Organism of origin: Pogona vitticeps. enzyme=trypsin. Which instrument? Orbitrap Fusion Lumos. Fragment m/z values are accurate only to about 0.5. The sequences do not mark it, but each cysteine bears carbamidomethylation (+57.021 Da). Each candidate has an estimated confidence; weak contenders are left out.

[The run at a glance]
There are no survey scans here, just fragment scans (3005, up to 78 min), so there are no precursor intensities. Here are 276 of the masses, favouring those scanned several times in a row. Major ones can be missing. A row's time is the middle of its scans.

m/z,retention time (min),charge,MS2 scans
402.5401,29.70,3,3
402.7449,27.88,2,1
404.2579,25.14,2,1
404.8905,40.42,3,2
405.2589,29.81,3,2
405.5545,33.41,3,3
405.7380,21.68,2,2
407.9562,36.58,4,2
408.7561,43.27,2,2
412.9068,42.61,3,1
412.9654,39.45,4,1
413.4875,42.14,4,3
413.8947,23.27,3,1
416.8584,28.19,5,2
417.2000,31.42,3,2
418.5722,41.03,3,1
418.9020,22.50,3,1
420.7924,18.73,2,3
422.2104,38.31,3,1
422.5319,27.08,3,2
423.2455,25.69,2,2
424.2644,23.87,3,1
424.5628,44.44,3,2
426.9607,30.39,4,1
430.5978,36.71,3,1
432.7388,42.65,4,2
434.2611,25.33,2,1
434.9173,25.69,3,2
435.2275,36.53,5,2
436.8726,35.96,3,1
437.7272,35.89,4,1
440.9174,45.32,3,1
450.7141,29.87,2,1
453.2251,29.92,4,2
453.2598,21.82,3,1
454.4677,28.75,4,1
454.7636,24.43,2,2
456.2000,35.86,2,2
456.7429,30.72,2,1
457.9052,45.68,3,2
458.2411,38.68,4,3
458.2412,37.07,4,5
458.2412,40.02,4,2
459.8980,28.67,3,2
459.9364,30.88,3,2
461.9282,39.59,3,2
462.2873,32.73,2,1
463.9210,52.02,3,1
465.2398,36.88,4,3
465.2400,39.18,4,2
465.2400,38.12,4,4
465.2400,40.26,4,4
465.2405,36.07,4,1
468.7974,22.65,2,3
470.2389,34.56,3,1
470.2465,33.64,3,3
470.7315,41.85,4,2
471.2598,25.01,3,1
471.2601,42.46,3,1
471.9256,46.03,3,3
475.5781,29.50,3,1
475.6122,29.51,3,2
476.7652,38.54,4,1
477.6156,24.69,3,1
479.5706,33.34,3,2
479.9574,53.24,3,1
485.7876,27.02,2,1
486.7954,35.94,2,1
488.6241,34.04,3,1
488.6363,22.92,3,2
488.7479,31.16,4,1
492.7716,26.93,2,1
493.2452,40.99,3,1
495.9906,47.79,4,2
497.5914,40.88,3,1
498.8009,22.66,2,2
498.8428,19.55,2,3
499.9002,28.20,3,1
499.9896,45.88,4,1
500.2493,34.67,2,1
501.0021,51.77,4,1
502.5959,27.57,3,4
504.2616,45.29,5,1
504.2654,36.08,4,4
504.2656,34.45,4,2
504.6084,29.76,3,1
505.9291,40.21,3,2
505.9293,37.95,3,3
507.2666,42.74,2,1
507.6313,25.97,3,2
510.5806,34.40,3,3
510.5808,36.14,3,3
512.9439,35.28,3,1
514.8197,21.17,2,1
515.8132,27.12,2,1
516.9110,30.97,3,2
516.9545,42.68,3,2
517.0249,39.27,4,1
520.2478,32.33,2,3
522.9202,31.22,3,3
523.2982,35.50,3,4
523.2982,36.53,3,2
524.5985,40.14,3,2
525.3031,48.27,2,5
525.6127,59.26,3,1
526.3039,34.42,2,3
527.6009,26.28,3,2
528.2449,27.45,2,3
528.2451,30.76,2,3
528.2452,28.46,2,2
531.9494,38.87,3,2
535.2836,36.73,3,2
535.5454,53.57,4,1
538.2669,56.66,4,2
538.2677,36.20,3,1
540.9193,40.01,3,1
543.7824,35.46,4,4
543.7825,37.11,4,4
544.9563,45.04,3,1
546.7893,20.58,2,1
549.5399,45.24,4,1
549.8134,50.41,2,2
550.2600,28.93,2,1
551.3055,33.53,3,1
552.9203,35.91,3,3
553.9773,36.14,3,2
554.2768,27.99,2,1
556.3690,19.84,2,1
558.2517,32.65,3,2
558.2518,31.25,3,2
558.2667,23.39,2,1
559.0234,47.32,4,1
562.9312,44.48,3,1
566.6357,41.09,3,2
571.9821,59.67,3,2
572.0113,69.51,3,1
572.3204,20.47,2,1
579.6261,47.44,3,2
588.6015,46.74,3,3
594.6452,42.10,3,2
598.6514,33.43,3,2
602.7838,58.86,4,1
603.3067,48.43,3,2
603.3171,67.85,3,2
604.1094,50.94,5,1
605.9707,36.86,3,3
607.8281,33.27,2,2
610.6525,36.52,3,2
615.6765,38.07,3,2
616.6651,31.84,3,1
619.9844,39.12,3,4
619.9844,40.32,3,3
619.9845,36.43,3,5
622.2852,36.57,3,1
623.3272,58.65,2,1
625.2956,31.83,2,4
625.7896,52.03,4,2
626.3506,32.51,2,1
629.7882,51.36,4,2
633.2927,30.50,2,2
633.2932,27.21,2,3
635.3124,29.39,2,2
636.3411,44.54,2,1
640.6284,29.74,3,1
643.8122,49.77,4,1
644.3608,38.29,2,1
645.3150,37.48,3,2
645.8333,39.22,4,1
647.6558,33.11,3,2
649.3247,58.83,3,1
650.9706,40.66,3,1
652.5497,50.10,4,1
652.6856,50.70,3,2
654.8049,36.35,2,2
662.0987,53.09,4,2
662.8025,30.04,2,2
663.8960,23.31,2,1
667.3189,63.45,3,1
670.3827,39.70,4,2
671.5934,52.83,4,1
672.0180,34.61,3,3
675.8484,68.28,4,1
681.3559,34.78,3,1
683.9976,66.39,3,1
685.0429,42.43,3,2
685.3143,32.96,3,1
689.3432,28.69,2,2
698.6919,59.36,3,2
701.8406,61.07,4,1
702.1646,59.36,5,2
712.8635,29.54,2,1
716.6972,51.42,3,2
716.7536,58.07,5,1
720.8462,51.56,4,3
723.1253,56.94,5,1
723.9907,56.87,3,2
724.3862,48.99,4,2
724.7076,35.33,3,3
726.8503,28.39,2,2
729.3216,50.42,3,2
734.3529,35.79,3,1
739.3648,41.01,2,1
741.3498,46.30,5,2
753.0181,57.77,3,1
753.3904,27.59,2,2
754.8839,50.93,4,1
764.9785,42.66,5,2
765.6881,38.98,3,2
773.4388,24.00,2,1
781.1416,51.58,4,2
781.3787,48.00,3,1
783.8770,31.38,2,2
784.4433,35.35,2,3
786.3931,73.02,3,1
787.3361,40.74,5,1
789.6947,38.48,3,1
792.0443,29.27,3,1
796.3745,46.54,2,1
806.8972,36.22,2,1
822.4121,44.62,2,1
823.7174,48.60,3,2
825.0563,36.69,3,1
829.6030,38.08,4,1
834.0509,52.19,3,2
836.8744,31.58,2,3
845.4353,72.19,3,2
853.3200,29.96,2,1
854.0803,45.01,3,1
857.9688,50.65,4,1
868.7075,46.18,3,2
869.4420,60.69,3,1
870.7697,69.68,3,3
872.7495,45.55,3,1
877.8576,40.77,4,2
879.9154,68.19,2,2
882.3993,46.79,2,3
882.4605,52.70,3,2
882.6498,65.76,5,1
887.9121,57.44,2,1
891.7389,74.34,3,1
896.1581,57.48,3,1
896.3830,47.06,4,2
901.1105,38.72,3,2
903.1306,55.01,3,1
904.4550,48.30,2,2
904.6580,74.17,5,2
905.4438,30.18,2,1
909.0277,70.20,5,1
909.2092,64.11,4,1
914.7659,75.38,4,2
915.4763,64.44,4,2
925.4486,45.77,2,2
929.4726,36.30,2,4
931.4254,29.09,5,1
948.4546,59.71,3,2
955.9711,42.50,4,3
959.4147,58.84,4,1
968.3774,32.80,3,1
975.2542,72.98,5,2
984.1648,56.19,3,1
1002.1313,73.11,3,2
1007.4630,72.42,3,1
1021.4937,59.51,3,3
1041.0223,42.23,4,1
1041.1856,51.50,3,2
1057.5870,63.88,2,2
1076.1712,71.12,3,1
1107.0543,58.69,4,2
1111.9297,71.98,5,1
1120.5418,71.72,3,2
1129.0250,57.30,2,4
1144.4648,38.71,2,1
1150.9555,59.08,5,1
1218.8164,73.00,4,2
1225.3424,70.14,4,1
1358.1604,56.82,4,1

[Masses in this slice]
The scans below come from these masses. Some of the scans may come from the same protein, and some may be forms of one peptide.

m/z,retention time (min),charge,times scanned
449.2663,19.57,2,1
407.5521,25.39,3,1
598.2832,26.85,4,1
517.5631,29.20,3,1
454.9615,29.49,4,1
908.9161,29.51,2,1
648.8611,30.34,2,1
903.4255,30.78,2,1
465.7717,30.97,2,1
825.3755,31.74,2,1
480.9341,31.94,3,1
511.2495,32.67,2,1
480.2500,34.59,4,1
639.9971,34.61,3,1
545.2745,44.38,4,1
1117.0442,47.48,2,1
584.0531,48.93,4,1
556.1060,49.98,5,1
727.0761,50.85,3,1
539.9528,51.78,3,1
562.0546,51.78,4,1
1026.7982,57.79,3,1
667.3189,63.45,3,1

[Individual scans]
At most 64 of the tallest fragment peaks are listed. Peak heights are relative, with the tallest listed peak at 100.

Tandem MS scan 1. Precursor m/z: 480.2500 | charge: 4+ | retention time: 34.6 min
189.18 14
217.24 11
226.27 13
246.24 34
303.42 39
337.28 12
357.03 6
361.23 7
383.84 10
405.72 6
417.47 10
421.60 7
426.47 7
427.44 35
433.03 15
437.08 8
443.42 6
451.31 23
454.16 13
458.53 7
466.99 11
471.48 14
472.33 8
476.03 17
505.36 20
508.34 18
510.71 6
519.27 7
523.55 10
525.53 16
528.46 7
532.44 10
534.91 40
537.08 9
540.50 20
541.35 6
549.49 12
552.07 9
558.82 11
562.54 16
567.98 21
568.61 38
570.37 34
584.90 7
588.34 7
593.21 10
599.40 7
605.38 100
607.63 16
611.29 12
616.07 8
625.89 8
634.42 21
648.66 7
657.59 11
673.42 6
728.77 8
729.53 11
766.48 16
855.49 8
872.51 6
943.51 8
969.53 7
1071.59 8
Best match: SEKERIEAQNKPFDAR, 99%
Protein: Myosin-4-like (LOC110075059, A0ABM5FM93)
Matched peaks: 189.18 is a2; 217.24 is b2; 246.24 is y2; 303.42 is y5^2; 361.23 is y3; 437.08 is b7^2; 476.03 is prec-18^4; 508.34 is y4; 525.53 is y13^3; 593.21 is b10^2; 605.38 is y5; 611.29 is y15^3; 657.59 is b11^2; 855.49 is b7-17; 943.51 is b8; 1071.59 is b9

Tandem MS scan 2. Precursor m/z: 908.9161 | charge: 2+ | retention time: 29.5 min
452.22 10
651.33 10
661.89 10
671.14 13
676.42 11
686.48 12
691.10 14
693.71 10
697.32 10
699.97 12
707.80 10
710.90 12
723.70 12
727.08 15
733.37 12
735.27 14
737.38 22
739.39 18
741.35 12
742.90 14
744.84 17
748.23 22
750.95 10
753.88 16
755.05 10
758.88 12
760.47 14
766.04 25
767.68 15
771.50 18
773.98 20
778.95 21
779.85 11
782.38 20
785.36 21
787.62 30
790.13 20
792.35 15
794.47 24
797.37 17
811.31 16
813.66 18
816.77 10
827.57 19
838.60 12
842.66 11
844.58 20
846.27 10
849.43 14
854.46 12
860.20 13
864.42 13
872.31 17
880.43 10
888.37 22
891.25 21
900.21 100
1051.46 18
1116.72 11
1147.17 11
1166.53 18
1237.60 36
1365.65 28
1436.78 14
Best match: ENHAKADSSVSQEQMR, 99%
Protein: Protein kinase C and casein kinase substrate in neurons protein 3 isoform X1 (PACSIN3, A0ABM5F9P9)
Matched peaks: 452.22 is b4; 651.33 is b6; 787.62 is y14^2; 844.58 is y15^2; 900.21 is prec-18^2; 1051.46 is y9; 1166.53 is y10; 1237.60 is y11; 1365.65 is y12; 1436.78 is y13

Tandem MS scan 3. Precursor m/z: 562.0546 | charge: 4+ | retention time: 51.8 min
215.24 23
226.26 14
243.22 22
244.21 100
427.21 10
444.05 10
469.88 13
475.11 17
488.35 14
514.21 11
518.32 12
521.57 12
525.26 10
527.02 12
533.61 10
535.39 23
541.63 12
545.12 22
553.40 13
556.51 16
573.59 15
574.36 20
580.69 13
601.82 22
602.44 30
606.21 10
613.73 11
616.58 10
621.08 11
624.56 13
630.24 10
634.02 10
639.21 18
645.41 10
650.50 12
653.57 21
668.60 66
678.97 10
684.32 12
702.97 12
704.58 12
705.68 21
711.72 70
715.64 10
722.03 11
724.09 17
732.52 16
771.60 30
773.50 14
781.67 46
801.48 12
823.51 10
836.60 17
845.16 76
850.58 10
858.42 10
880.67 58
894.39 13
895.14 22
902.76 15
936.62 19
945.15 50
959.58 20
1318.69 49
Best match: IEAQNKPFDARTAVFVVDPK, 99%
Protein: Myosin-4-like (LOC110075059, A0ABM5FM93)
Matched peaks: 215.24 is a2; 243.22 is b2; 244.21 is y2; 488.35 is y9^2; 521.57 is y14^3; 556.51 is b5; 601.82 is y11^2; 668.60 is y18^3; 684.32 is b6; 704.58 is y6; 711.72 is y19^3; 722.03 is b13^2; 771.60 is b14^2; 781.67 is y14^2; 845.16 is b15^2; 902.76 is y16^2

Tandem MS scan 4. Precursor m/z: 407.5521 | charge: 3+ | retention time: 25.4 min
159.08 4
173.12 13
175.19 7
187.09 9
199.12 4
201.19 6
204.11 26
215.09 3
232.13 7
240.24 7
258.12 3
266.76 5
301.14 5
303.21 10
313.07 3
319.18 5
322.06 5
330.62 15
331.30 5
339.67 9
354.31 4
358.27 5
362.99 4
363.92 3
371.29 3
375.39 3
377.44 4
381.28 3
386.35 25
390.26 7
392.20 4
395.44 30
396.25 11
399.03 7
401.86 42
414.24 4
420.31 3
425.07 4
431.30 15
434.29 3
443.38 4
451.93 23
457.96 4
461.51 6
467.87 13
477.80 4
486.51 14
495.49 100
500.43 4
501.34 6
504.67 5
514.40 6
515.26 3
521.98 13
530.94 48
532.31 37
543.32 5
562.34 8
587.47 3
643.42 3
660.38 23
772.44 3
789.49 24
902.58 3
Best match: CASLEKTKQR, 99%
Protein: Myosin-4-like (LOC110075059, A0ABM5FM93)
Matched peaks: 175.19 is y1; 204.11 is a2; 232.13 is b2; 301.14 is b3-18; 303.21 is y2; 319.18 is b3; 330.62 is y5^2 or y8^3; 386.35 is y6-18^2; 395.44 is y6^2; 401.86 is prec-18^3; 431.30 is y3; 451.93 is y7^2; 486.51 is y8-18^2; 495.49 is y8^2; 521.98 is y9-18^2; 530.94 is y9^2; 532.31 is y4; 660.38 is y5; 789.49 is y6; 902.58 is y7

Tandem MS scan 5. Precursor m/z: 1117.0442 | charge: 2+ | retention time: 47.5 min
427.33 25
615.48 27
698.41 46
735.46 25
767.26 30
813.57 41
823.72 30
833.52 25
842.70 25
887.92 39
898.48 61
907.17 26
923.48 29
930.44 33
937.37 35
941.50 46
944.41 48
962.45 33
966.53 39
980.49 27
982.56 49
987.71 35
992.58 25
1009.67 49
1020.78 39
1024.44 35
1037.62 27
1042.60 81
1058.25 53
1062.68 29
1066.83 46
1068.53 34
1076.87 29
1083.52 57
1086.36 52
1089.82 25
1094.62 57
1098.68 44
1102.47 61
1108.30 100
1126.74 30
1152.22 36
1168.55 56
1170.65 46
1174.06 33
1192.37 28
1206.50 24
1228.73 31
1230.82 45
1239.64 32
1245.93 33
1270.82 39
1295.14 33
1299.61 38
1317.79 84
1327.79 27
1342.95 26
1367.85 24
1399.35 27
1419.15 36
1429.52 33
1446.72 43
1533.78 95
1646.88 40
Best match: TLEDQLSEFKTKDEEHQR, 99%
Protein: Myosin-4-like (LOC110075059, A0ABM5FM93)
Matched peaks: 698.41 is y5; 887.92 is y14^2; 898.48 is b8-18; 923.48 is y7-18; 941.50 is y7; 1042.60 is y8; 1066.83 is y17^2; 1108.30 is prec-18^2; 1170.65 is y9; 1317.79 is y10; 1446.72 is y11; 1533.78 is y12; 1646.88 is y13

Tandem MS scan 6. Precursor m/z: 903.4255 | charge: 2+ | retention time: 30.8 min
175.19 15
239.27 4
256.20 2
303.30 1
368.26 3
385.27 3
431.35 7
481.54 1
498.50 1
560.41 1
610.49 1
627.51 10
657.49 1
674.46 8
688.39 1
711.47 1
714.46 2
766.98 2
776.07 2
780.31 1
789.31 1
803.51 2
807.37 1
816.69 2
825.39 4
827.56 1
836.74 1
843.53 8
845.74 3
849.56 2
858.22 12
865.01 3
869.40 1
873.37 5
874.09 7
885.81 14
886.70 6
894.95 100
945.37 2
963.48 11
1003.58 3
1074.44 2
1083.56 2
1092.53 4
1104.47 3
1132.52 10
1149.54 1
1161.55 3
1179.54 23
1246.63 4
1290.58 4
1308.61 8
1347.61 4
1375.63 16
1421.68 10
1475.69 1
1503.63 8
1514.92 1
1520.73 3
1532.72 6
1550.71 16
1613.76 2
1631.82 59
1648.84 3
Best match: VRELESECENEQKR, 99%
Protein: Myosin-4-like (LOC110075059, A0ABM5FM93)
Matched peaks: 175.19 is y1; 239.27 is b2-17; 256.20 is b2; 303.30 is y2; 368.26 is b3-17; 385.27 is b3; 431.35 is y3; 560.41 is y4; 627.51 is b5; 674.46 is y5; 714.46 is b6; 766.98 is y12-18^2; 776.07 is y12^2; 803.51 is y6; 825.39 is b7-18; 843.53 is b7; 945.37 is y7-18; 963.48 is y7; 1003.58 is b8; 1074.44 is y8-18; 1092.53 is y8; 1104.47 is a9; 1132.52 is b9; 1161.55 is y9-18; 1179.54 is y9; 1246.63 is b10; 1290.58 is y10-18; 1308.61 is y10; 1347.61 is a11; 1375.63 is b11; 1421.68 is y11; 1503.63 is b12; 1532.72 is y12-18; 1550.71 is y12; 1613.76 is b13-18; 1631.82 is b13

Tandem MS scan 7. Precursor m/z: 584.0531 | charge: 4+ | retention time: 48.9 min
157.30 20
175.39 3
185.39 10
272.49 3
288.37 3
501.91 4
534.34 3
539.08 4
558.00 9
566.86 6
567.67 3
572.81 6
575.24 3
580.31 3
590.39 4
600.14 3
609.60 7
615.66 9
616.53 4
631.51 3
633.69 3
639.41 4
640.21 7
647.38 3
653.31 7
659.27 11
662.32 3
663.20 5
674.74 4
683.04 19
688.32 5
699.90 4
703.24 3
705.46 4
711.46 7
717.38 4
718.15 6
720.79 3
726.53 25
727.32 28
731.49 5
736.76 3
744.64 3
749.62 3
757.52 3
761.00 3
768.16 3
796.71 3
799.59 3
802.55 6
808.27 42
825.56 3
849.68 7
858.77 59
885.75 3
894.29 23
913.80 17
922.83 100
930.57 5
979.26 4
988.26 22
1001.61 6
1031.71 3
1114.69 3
Best match: not identified

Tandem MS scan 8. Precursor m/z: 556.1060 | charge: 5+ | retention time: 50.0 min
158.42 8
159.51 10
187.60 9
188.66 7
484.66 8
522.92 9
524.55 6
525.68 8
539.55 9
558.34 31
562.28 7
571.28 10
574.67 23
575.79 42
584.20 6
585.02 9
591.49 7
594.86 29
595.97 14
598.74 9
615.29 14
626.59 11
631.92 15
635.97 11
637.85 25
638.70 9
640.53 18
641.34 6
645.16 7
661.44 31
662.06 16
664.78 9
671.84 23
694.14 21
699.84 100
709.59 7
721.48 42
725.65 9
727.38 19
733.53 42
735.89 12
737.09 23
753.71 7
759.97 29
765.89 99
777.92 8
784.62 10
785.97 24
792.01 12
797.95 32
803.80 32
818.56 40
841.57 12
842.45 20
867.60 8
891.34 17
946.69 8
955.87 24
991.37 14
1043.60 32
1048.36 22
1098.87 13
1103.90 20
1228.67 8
Best match: ALGQNPTNAEVLKVLGKPKPEEMNAK, 99%
Protein: Calglandulin (MYL4, A0A6J0U2I0)
Matched peaks: 615.29 is y11^2; 637.85 is y17^3; 661.44 is y18^3; 671.84 is y12^2; 709.59 is b14-18^2; 721.48 is y6; 803.80 is b16^2; 818.56 is y7; 841.57 is y15^2; 891.34 is y16^2; 946.69 is y8; 955.87 is y17^2; 991.37 is y18^2; 1043.60 is y9; 1048.36 is y19^2; 1098.87 is y20^2; 1228.67 is y11

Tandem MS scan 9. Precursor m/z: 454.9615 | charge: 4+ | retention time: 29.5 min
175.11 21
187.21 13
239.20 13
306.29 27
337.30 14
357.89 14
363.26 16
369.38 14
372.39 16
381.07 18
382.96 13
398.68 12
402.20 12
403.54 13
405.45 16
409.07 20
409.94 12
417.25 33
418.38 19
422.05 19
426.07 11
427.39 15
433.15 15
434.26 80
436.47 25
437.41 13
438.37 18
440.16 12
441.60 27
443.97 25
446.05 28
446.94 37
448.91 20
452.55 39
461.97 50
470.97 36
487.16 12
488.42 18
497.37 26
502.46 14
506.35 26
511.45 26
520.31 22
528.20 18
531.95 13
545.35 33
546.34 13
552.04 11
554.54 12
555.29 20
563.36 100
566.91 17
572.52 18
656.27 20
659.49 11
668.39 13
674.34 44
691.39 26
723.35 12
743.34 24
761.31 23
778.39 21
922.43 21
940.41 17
Best match: ENHAKADSSVSQEQMR, 99%
Protein: Protein kinase C and casein kinase substrate in neurons protein 3 isoform X1 (PACSIN3, A0ABM5F9P9)
Matched peaks: 175.11 is y1; 306.29 is y2; 417.25 is y3-17; 427.39 is b8^2; 434.26 is y3; 461.97 is b13^3 or b9-18^2; 470.97 is b9^2; 511.45 is b10-18^2; 520.31 is b10^2; 545.35 is y4-18; 563.36 is y4; 674.34 is y5-17 or y12-18^2; 691.39 is y5; 778.39 is y6; 922.43 is b9-18; 940.41 is b9

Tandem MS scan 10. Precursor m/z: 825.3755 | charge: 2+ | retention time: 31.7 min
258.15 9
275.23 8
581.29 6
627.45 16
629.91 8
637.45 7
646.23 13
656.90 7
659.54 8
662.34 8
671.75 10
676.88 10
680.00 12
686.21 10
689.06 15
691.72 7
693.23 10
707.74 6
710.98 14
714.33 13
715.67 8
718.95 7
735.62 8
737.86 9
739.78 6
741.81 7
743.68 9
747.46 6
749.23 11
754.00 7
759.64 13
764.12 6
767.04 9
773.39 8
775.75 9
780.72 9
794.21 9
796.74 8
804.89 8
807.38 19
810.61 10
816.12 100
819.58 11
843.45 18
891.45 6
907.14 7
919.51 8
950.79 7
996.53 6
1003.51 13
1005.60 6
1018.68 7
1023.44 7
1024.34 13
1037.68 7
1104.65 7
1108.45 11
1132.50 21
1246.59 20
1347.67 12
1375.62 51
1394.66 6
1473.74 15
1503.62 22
Compared with scan 6, this peptide measures about 156.10 Da lighter. The peaks in common include that scan's b5, b6, b7, b8, b9, b10, b11 and b12. Moved by the same mass: that scan's y3 to 275.23 (y2 here), y7 to 807.38 (y6 here), y9 to 1023.44 (y8 here), y12 to 1394.66 (y11 here).
Best match: VRELESECENEQK, 99%
Protein: Myosin-4-like (LOC110075059, A0ABM5FM93)
Matched peaks: 258.15 is y2-17; 275.23 is y2; 627.45 is b5; 714.33 is b6; 767.04 is y12-18^2; 807.38 is y6; 816.12 is prec-18^2; 843.45 is b7; 919.51 is y7-17; 1003.51 is b8; 1023.44 is y8; 1132.50 is b9; 1246.59 is b10; 1347.67 is a11; 1375.62 is b11; 1394.66 is y11; 1503.62 is b12

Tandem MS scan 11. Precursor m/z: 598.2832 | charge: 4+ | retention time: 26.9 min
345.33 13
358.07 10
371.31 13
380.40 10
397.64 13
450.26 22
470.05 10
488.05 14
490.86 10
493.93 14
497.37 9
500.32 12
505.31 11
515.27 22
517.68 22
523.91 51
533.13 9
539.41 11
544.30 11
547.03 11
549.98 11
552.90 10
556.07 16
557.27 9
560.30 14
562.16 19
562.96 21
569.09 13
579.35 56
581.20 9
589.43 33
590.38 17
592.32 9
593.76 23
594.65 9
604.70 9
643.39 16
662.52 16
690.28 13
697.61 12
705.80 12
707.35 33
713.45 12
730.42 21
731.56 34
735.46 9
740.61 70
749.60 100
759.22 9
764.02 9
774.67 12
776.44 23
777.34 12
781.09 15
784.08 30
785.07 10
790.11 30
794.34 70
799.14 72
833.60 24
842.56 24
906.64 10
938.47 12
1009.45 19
Best match: TAQTRENHAKADSSVSQEQM(+15.99)R, 99%
Protein: Protein kinase C and casein kinase substrate in neurons protein 3 isoform X1 (PACSIN3, A0ABM5F9P9)
Matched peaks: 450.26 is y3; 505.31 is b9^2; 579.35 is y4; 662.52 is b12^2; 705.80 is b13^2; 707.35 is y5; 749.60 is b14^2; 794.34 is y6; 799.14 is b15^2; 842.56 is b16^2; 906.64 is b17^2; 938.47 is b8; 1009.45 is b9

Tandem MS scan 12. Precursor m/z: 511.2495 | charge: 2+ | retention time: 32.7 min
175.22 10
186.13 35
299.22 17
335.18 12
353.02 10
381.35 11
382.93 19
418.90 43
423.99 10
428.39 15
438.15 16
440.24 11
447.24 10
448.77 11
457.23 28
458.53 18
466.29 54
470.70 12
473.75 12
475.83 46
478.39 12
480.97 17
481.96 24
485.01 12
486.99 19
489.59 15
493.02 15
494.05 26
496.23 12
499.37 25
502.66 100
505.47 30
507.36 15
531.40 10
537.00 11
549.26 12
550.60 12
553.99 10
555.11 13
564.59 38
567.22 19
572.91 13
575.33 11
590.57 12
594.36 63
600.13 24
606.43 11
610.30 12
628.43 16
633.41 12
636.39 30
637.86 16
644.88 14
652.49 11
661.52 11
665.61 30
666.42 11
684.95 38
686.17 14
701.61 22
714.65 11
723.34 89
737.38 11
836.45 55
Best match: ANLEKMCR, 99%
Protein: Myosin-4-like (LOC110075059, A0ABM5FM93)
Matched peaks: 175.22 is y1; 186.13 is b2; 299.22 is b3; 335.18 is y2; 418.90 is y6^2; 466.29 is y3; 475.83 is y7^2; 502.66 is prec-18^2; 594.36 is y4; 723.34 is y5; 836.45 is y6

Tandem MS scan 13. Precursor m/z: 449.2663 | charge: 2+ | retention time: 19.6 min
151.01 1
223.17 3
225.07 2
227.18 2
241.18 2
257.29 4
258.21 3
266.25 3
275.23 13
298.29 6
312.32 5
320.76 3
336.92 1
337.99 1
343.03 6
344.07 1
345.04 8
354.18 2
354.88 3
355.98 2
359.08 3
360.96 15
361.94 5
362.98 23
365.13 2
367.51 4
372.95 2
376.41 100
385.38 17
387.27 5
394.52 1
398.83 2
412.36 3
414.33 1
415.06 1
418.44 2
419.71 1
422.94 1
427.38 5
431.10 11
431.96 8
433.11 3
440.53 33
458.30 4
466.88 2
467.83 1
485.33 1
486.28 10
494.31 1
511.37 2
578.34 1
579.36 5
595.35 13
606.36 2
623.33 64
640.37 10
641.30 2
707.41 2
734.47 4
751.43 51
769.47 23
Best match: TREVHKK, 99%
Protein: Myosin-4-like (LOC110075059, A0ABM5FM93)
Matched peaks: 241.18 is b2-17; 257.29 is y2-18; 275.23 is y2; 320.76 is y5^2; 376.41 is b6^2; 387.27 is b3; 412.36 is y3; 440.53 is prec-18^2; 458.30 is a4; 486.28 is b4; 595.35 is a5; 606.36 is b5-17; 623.33 is b5; 640.37 is y5; 641.30 is y5+i; 734.47 is b6-17; 751.43 is b6

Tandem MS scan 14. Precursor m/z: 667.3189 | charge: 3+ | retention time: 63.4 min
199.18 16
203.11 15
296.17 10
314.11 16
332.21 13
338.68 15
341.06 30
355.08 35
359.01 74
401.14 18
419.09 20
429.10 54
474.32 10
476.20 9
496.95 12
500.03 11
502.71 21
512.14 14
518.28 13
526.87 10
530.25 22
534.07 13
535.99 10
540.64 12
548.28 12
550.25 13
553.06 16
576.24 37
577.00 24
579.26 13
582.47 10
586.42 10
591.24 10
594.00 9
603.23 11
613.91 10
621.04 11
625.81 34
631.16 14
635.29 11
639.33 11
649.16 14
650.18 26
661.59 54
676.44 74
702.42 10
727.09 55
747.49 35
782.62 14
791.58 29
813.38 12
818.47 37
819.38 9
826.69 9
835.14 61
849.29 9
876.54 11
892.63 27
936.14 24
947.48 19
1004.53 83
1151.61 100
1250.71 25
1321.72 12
Best match: (+42.01)-SSDSEMAVFGEAAPYLRK, 99%
Protein: Myosin-4-like (LOC110075059, A0ABM5FM93)
Matched peaks: 314.11 is b3-18; 332.21 is b3; 338.68 is y5^2; 401.14 is b4-18; 419.09 is b4; 474.32 is y8^2; 502.71 is y9^2; 518.28 is b10-18^2; 530.25 is b5-18; 548.28 is b5; 576.24 is y10^2; 579.26 is y4; 625.81 is y11^2; 676.44 is y5; 702.42 is b14-18^2; 727.09 is y13^2; 747.49 is y6; 791.58 is y14^2; 818.47 is y7; 819.38 is y7+i; 835.14 is y15^2; 849.29 is b8; 892.63 is y16^2; 936.14 is y17^2; 947.48 is y8; 1004.53 is y9; 1151.61 is y10; 1250.71 is y11; 1321.72 is y12

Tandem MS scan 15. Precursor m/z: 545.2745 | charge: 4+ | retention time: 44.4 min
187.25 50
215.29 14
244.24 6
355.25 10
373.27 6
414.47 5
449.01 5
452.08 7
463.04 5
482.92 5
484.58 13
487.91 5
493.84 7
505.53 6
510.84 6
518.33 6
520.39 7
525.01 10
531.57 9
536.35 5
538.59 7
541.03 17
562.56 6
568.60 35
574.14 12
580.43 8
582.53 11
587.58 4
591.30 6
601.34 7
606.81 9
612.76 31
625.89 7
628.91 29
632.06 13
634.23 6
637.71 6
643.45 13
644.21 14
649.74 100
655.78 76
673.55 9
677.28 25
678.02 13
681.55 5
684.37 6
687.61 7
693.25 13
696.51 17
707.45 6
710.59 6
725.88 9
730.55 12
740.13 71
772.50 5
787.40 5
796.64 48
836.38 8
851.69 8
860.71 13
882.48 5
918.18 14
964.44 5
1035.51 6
Best match: TLEDQLSEVKAKEEEHHR, 99%
Protein: a variant or close relative of Myosin-4-like (LOC110075059, A0ABM5FM93)
Matched peaks: 187.25 is a2; 215.29 is b2; 482.92 is y7^2; 518.33 is y8^2; 531.57 is y13^3; 541.03 is prec-18^4; 582.53 is y9^2; 612.76 is y15^3; 632.06 is y10^2; 655.78 is y16^3; 693.25 is y17^3; 696.51 is y11^2; 707.45 is y5; 740.13 is y12^2; 787.40 is b7; 796.64 is y13^2; 836.38 is y6; 851.69 is y14-18^2; 860.71 is y14^2; 918.18 is y15^2; 964.44 is y7; 1035.51 is y8

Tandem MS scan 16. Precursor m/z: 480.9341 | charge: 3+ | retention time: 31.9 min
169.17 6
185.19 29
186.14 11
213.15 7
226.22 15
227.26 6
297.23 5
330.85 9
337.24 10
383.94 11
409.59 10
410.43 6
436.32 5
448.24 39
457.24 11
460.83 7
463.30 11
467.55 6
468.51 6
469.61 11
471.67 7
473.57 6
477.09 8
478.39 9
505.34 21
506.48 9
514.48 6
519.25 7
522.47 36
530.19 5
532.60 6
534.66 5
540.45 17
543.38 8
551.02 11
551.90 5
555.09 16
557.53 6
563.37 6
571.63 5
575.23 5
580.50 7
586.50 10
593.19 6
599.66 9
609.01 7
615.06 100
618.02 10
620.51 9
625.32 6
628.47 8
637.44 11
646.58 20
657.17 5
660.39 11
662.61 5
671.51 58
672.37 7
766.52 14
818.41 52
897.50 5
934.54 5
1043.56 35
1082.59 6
Compared with scan 8, this peptide measures about 1335.71 Da lighter. Shared peaks include scan 8's y7, y9, y11^2 and y12^2.
Best match: VLGKPKPEEMNAK, 99%
Protein: Calglandulin (MYL4, A0A6J0U2I0)
Matched peaks: 185.19 is a2; 213.15 is b2; 409.59 is y7^2; 448.24 is y12^3; 463.30 is y4; 478.39 is b5-17; 522.47 is y9^2; 575.23 is y5-17; 586.50 is y10^2; 615.06 is y11^2; 671.51 is y12^2; 818.41 is y7; 1043.56 is y9

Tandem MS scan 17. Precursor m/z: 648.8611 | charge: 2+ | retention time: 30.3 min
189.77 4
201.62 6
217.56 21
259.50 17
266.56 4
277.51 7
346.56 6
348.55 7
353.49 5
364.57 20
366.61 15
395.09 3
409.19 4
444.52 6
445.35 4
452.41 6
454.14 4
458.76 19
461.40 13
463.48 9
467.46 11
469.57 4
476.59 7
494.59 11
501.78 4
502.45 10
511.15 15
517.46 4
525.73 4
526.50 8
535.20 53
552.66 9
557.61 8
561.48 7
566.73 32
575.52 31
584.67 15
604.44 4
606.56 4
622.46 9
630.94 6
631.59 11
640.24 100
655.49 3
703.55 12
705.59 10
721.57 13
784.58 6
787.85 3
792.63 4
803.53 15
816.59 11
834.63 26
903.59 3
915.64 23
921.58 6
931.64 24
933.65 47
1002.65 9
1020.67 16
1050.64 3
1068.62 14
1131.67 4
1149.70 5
Best match: EVHKKVIVSEE, 99%
Protein: Myosin-4-like (LOC110075059, A0ABM5FM93)
Matched peaks: 463.48 is y4; 467.46 is b8^2; 511.15 is b9^2; 535.20 is y9^2; 575.52 is b10^2 or y10-18^2; 584.67 is y10^2; 604.44 is b5-18; 622.46 is b5; 640.24 is prec-18^2; 703.55 is b6-18; 721.57 is b6; 803.53 is y7; 816.59 is b7-18; 834.63 is b7; 915.64 is b8-18; 931.64 is y8; 933.65 is b8; 1002.65 is b9-18; 1020.67 is b9; 1050.64 is y9-18; 1068.62 is y9; 1131.67 is b10-18

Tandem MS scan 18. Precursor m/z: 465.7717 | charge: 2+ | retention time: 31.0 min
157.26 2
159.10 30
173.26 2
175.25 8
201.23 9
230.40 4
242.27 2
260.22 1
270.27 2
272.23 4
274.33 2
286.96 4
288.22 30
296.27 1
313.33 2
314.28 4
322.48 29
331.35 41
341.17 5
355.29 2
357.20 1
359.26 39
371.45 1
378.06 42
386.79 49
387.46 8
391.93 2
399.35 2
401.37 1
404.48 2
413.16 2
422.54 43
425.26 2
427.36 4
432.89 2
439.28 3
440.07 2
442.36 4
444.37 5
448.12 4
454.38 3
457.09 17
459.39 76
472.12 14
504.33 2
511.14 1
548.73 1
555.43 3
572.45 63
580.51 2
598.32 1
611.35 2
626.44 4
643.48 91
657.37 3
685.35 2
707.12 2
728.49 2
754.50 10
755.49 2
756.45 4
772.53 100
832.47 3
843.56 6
Best match: SAEAIKGVR, 99%
Protein: Myosin-4-like (LOC110075059, A0ABM5FM93)
Matched peaks: 157.26 is y1-18; 159.10 is b2; 175.25 is y1; 230.40 is y4^2; 270.27 is b3-18; 274.33 is y2; 288.22 is b3; 314.28 is y3-17; 322.48 is y6^2; 331.35 is y3; 341.17 is b4-18; 359.26 is b4; 386.79 is y7^2; 422.54 is y8^2; 442.36 is y4-17; 444.37 is a5; 454.38 is b5-18; 457.09 is prec-18^2; 459.39 is y4; 472.12 is b5; 555.43 is y5-17; 572.45 is y5; 626.44 is y6-17; 643.48 is y6; 657.37 is b7; 754.50 is y7-18; 756.45 is b8; 772.53 is y7; 843.56 is y8

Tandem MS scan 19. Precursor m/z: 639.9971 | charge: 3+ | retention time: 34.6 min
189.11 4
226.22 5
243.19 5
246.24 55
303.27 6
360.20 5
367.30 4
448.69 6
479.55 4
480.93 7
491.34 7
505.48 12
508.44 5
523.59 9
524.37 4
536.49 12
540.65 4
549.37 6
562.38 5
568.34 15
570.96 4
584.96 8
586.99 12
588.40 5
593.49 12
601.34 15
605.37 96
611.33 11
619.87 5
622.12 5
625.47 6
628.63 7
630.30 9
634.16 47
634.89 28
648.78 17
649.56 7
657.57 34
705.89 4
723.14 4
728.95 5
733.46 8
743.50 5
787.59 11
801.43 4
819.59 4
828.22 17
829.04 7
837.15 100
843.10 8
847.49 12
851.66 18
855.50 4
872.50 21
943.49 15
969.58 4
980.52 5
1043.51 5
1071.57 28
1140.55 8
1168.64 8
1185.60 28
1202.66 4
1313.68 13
Same neutral mass as scan 1, in a different charge state and at about the same time. Recurring here: that scan's b8, b9, b10^2, b11^2, y2, y5, y5^2 and y15^3.
Best match: SEKERIEAQNKPFDAR, 99%
Protein: Myosin-4-like (LOC110075059, A0ABM5FM93)
Matched peaks: 189.11 is a2; 246.24 is y2; 303.27 is y5^2; 367.30 is y6^2; 491.34 is y4-17; 523.59 is y9^2; 536.49 is b9^2; 568.34 is y14^3; 593.49 is b10^2; 605.37 is y5; 611.33 is y15^3; 630.30 is b5; 634.16 is prec-18^3; 648.78 is b11-18^2 or b11-17^2; 657.57 is b11^2; 705.89 is b12^2; 723.14 is y12^2; 733.46 is y6; 743.50 is b6; 787.59 is y13^2; 828.22 is b14-18^2; 837.15 is b14^2; 847.49 is y7; 851.66 is y14^2; 855.50 is b7-17; 872.50 is b7 or b15^2; 943.49 is b8; 1071.57 is b9; 1185.60 is b10; 1313.68 is b11

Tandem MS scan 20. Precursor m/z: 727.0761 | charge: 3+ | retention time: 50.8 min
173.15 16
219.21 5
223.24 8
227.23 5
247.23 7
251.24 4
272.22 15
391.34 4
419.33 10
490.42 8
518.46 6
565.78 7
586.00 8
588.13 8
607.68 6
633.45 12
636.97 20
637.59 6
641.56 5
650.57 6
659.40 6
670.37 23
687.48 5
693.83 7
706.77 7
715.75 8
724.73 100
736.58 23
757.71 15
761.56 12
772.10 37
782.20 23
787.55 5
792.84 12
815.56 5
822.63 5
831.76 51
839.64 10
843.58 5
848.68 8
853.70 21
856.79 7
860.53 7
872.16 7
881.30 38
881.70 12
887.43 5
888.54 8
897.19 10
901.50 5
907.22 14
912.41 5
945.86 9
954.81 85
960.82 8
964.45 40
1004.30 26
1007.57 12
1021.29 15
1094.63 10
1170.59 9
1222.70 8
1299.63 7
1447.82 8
Best match: TAVFVVDPKQSFVKGTIQSK, 99%
Protein: Myosin-4-like (LOC110075059, A0ABM5FM93)
Matched peaks: 173.15 is b2; 272.22 is b3; 391.34 is a4; 419.33 is b4; 490.42 is a5; 518.46 is b5; 633.45 is y6; 636.97 is y17^3; 724.73 is y13^2; 761.56 is y7; 782.20 is y14^2; 822.63 is y15-18^2; 831.76 is y15^2; 843.58 is y8-17; 860.53 is y8; 872.16 is y16-18^2; 881.30 is y16^2; 954.81 is y17^2; 964.45 is b18-18^2; 1004.30 is y18^2; 1007.57 is y9; 1094.63 is y10; 1222.70 is y11; 1447.82 is y13

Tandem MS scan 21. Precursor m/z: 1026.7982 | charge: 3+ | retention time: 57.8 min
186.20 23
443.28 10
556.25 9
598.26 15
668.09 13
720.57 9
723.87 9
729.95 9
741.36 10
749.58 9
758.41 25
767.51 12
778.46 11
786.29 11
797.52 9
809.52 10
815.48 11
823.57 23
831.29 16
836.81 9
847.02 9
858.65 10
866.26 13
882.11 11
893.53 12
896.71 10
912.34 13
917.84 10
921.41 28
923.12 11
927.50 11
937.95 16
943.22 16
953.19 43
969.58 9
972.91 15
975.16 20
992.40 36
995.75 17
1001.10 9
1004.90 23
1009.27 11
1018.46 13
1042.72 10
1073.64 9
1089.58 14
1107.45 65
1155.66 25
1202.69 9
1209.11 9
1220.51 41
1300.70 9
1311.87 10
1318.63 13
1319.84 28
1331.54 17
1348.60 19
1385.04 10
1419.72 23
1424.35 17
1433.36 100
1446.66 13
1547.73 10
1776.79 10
Best match: NVPESEIFQKETEQAQLDAYCYQCK, 99%
Protein: LOW QUALITY PROTEIN: cardiomyopathy-associated protein 5 (CMYA5, A0A6J0SWW5)
Matched peaks: 186.20 is a2; 598.26 is y4; 741.36 is a7 or y5-17; 758.41 is y5; 866.26 is b15^2; 921.41 is y6; 992.40 is y7; 1107.45 is y8; 1155.66 is y18^2; 1220.51 is y9; 1331.54 is y10-17; 1348.60 is y10; 1385.04 is y22^2; 1419.72 is y11; 1424.35 is y23-18^2; 1433.36 is y23^2; 1547.73 is y12

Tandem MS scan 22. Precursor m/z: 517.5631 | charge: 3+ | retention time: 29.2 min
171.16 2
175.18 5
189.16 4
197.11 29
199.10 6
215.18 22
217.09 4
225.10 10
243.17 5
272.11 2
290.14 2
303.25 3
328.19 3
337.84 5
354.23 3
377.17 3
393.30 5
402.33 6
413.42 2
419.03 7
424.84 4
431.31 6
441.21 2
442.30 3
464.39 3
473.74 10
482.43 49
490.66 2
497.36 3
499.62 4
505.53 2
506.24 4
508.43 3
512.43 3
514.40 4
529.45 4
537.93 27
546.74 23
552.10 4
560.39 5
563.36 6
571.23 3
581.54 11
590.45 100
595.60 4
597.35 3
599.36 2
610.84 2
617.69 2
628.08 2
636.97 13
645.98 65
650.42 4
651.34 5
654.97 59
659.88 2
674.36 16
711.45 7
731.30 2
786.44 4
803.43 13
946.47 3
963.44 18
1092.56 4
Against scan 6, this peptide measures about 255.17 Da lighter. The peaks in common include scan 6's y1, y2, y3, y4, y5, y6, y7 and y8.
Best match: ELESECENEQKR, 99%
Protein: Myosin-4-like (LOC110075059, A0ABM5FM93)
Matched peaks: 175.18 is y1; 215.18 is a2; 225.10 is b2-18; 243.17 is b2; 303.25 is y2; 354.23 is b3-18; 402.33 is y6^2; 431.31 is y3; 441.21 is b4-18; 482.43 is y7^2; 537.93 is y8-18^2; 546.74 is y8^2; 560.39 is y4; 581.54 is y9-18^2; 590.45 is y9^2; 645.98 is y10-18^2; 654.97 is y10^2; 674.36 is y5; 711.45 is y11^2; 786.44 is y6-17; 803.43 is y6; 946.47 is y7-17; 963.44 is y7; 1092.56 is y8

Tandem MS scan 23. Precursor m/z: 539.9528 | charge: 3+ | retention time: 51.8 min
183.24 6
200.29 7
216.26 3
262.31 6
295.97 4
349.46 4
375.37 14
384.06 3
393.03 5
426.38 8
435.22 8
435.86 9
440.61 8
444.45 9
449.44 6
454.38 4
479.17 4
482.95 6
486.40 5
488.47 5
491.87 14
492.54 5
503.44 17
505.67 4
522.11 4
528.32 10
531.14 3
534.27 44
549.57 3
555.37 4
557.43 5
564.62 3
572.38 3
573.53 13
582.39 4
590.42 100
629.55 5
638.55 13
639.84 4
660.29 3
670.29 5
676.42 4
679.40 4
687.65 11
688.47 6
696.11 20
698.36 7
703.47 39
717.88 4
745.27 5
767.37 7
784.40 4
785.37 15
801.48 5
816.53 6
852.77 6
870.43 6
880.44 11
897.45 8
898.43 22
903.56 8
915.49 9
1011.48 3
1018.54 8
Best match: QVDEKDSLISQLSR, 99%
Protein: a variant or close relative of Myosin-4-like (LOC110075059, A0ABM5FM93)
Matched peaks: 200.29 is a2; 262.31 is y2; 375.37 is y3; 503.44 is y4; 534.27 is prec-18^3; 582.39 is b5-18; 590.42 is y5; 638.55 is y11^2; 696.11 is y12^2; 698.36 is b6-17; 703.47 is y6; 784.40 is b7-18; 785.37 is b7-17; 816.53 is y7; 897.45 is b8-18; 898.43 is b8-17; 903.56 is y8; 915.49 is b8; 1018.54 is y9

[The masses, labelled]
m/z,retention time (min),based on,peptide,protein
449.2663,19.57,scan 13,TREVHKK,Myosin-4-like (A0ABM5FM93)
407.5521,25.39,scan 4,CASLEKTKQR,Myosin-4-like (A0ABM5FM93)
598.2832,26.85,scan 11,TAQTRENHAKADSSVSQEQM(+15.99)R,PACSIN3
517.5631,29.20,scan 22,ELESECENEQKR,Myosin-4-like (A0ABM5FM93)
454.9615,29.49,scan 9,ENHAKADSSVSQEQMR,PACSIN3
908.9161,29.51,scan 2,ENHAKADSSVSQEQMR,PACSIN3
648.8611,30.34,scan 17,EVHKKVIVSEE,Myosin-4-like (A0ABM5FM93)
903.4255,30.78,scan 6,VRELESECENEQKR,Myosin-4-like (A0ABM5FM93)
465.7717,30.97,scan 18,SAEAIKGVR,Myosin-4-like (A0ABM5FM93)
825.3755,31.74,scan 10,VRELESECENEQK,Myosin-4-like (A0ABM5FM93)
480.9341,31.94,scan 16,VLGKPKPEEMNAK,MYL4
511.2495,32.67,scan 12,ANLEKMCR,Myosin-4-like (A0ABM5FM93)
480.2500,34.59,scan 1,SEKERIEAQNKPFDAR,Myosin-4-like (A0ABM5FM93)
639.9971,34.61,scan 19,SEKERIEAQNKPFDAR,Myosin-4-like (A0ABM5FM93)
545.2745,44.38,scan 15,TLEDQLSEVKAKEEEHHR,a variant or close relative of Myosin-4-like (A0ABM5FM93)
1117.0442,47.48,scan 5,TLEDQLSEFKTKDEEHQR,Myosin-4-like (A0ABM5FM93)
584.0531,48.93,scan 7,unlabelled,-
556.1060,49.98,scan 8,ALGQNPTNAEVLKVLGKPKPEEMNAK,MYL4
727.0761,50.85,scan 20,TAVFVVDPKQSFVKGTIQSK,Myosin-4-like (A0ABM5FM93)
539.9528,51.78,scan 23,QVDEKDSLISQLSR,a variant or close relative of Myosin-4-like (A0ABM5FM93)
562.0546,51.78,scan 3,IEAQNKPFDARTAVFVVDPK,Myosin-4-like (A0ABM5FM93)
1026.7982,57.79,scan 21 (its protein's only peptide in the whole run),NVPESEIFQKETEQAQLDAYCYQCK,CMYA5 (rests on one peptide)
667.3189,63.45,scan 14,(+42.01)-SSDSEMAVFGEAAPYLRK,Myosin-4-like (A0ABM5FM93)

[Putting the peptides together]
- Scans 1, 3, 4, 5, 6, 10, 12, 13, 14, 15, 17, 18, 19, 20, 22 and 23: 15 peptides of Myosin-4-like (LOC110075059, A0ABM5FM93) or of its close relatives.
- Scans 2, 9 and 11: 2 peptides of Protein kinase C and casein kinase substrate in neurons protein 3 isoform X1 (PACSIN3, A0ABM5F9P9). These scans cover residues 187-207 of its 478 residues.
- Scans 8 and 16: 2 peptides of Calglandulin (MYL4, A0A6J0U2I0). These scans cover residues 80-105 of its 193 residues.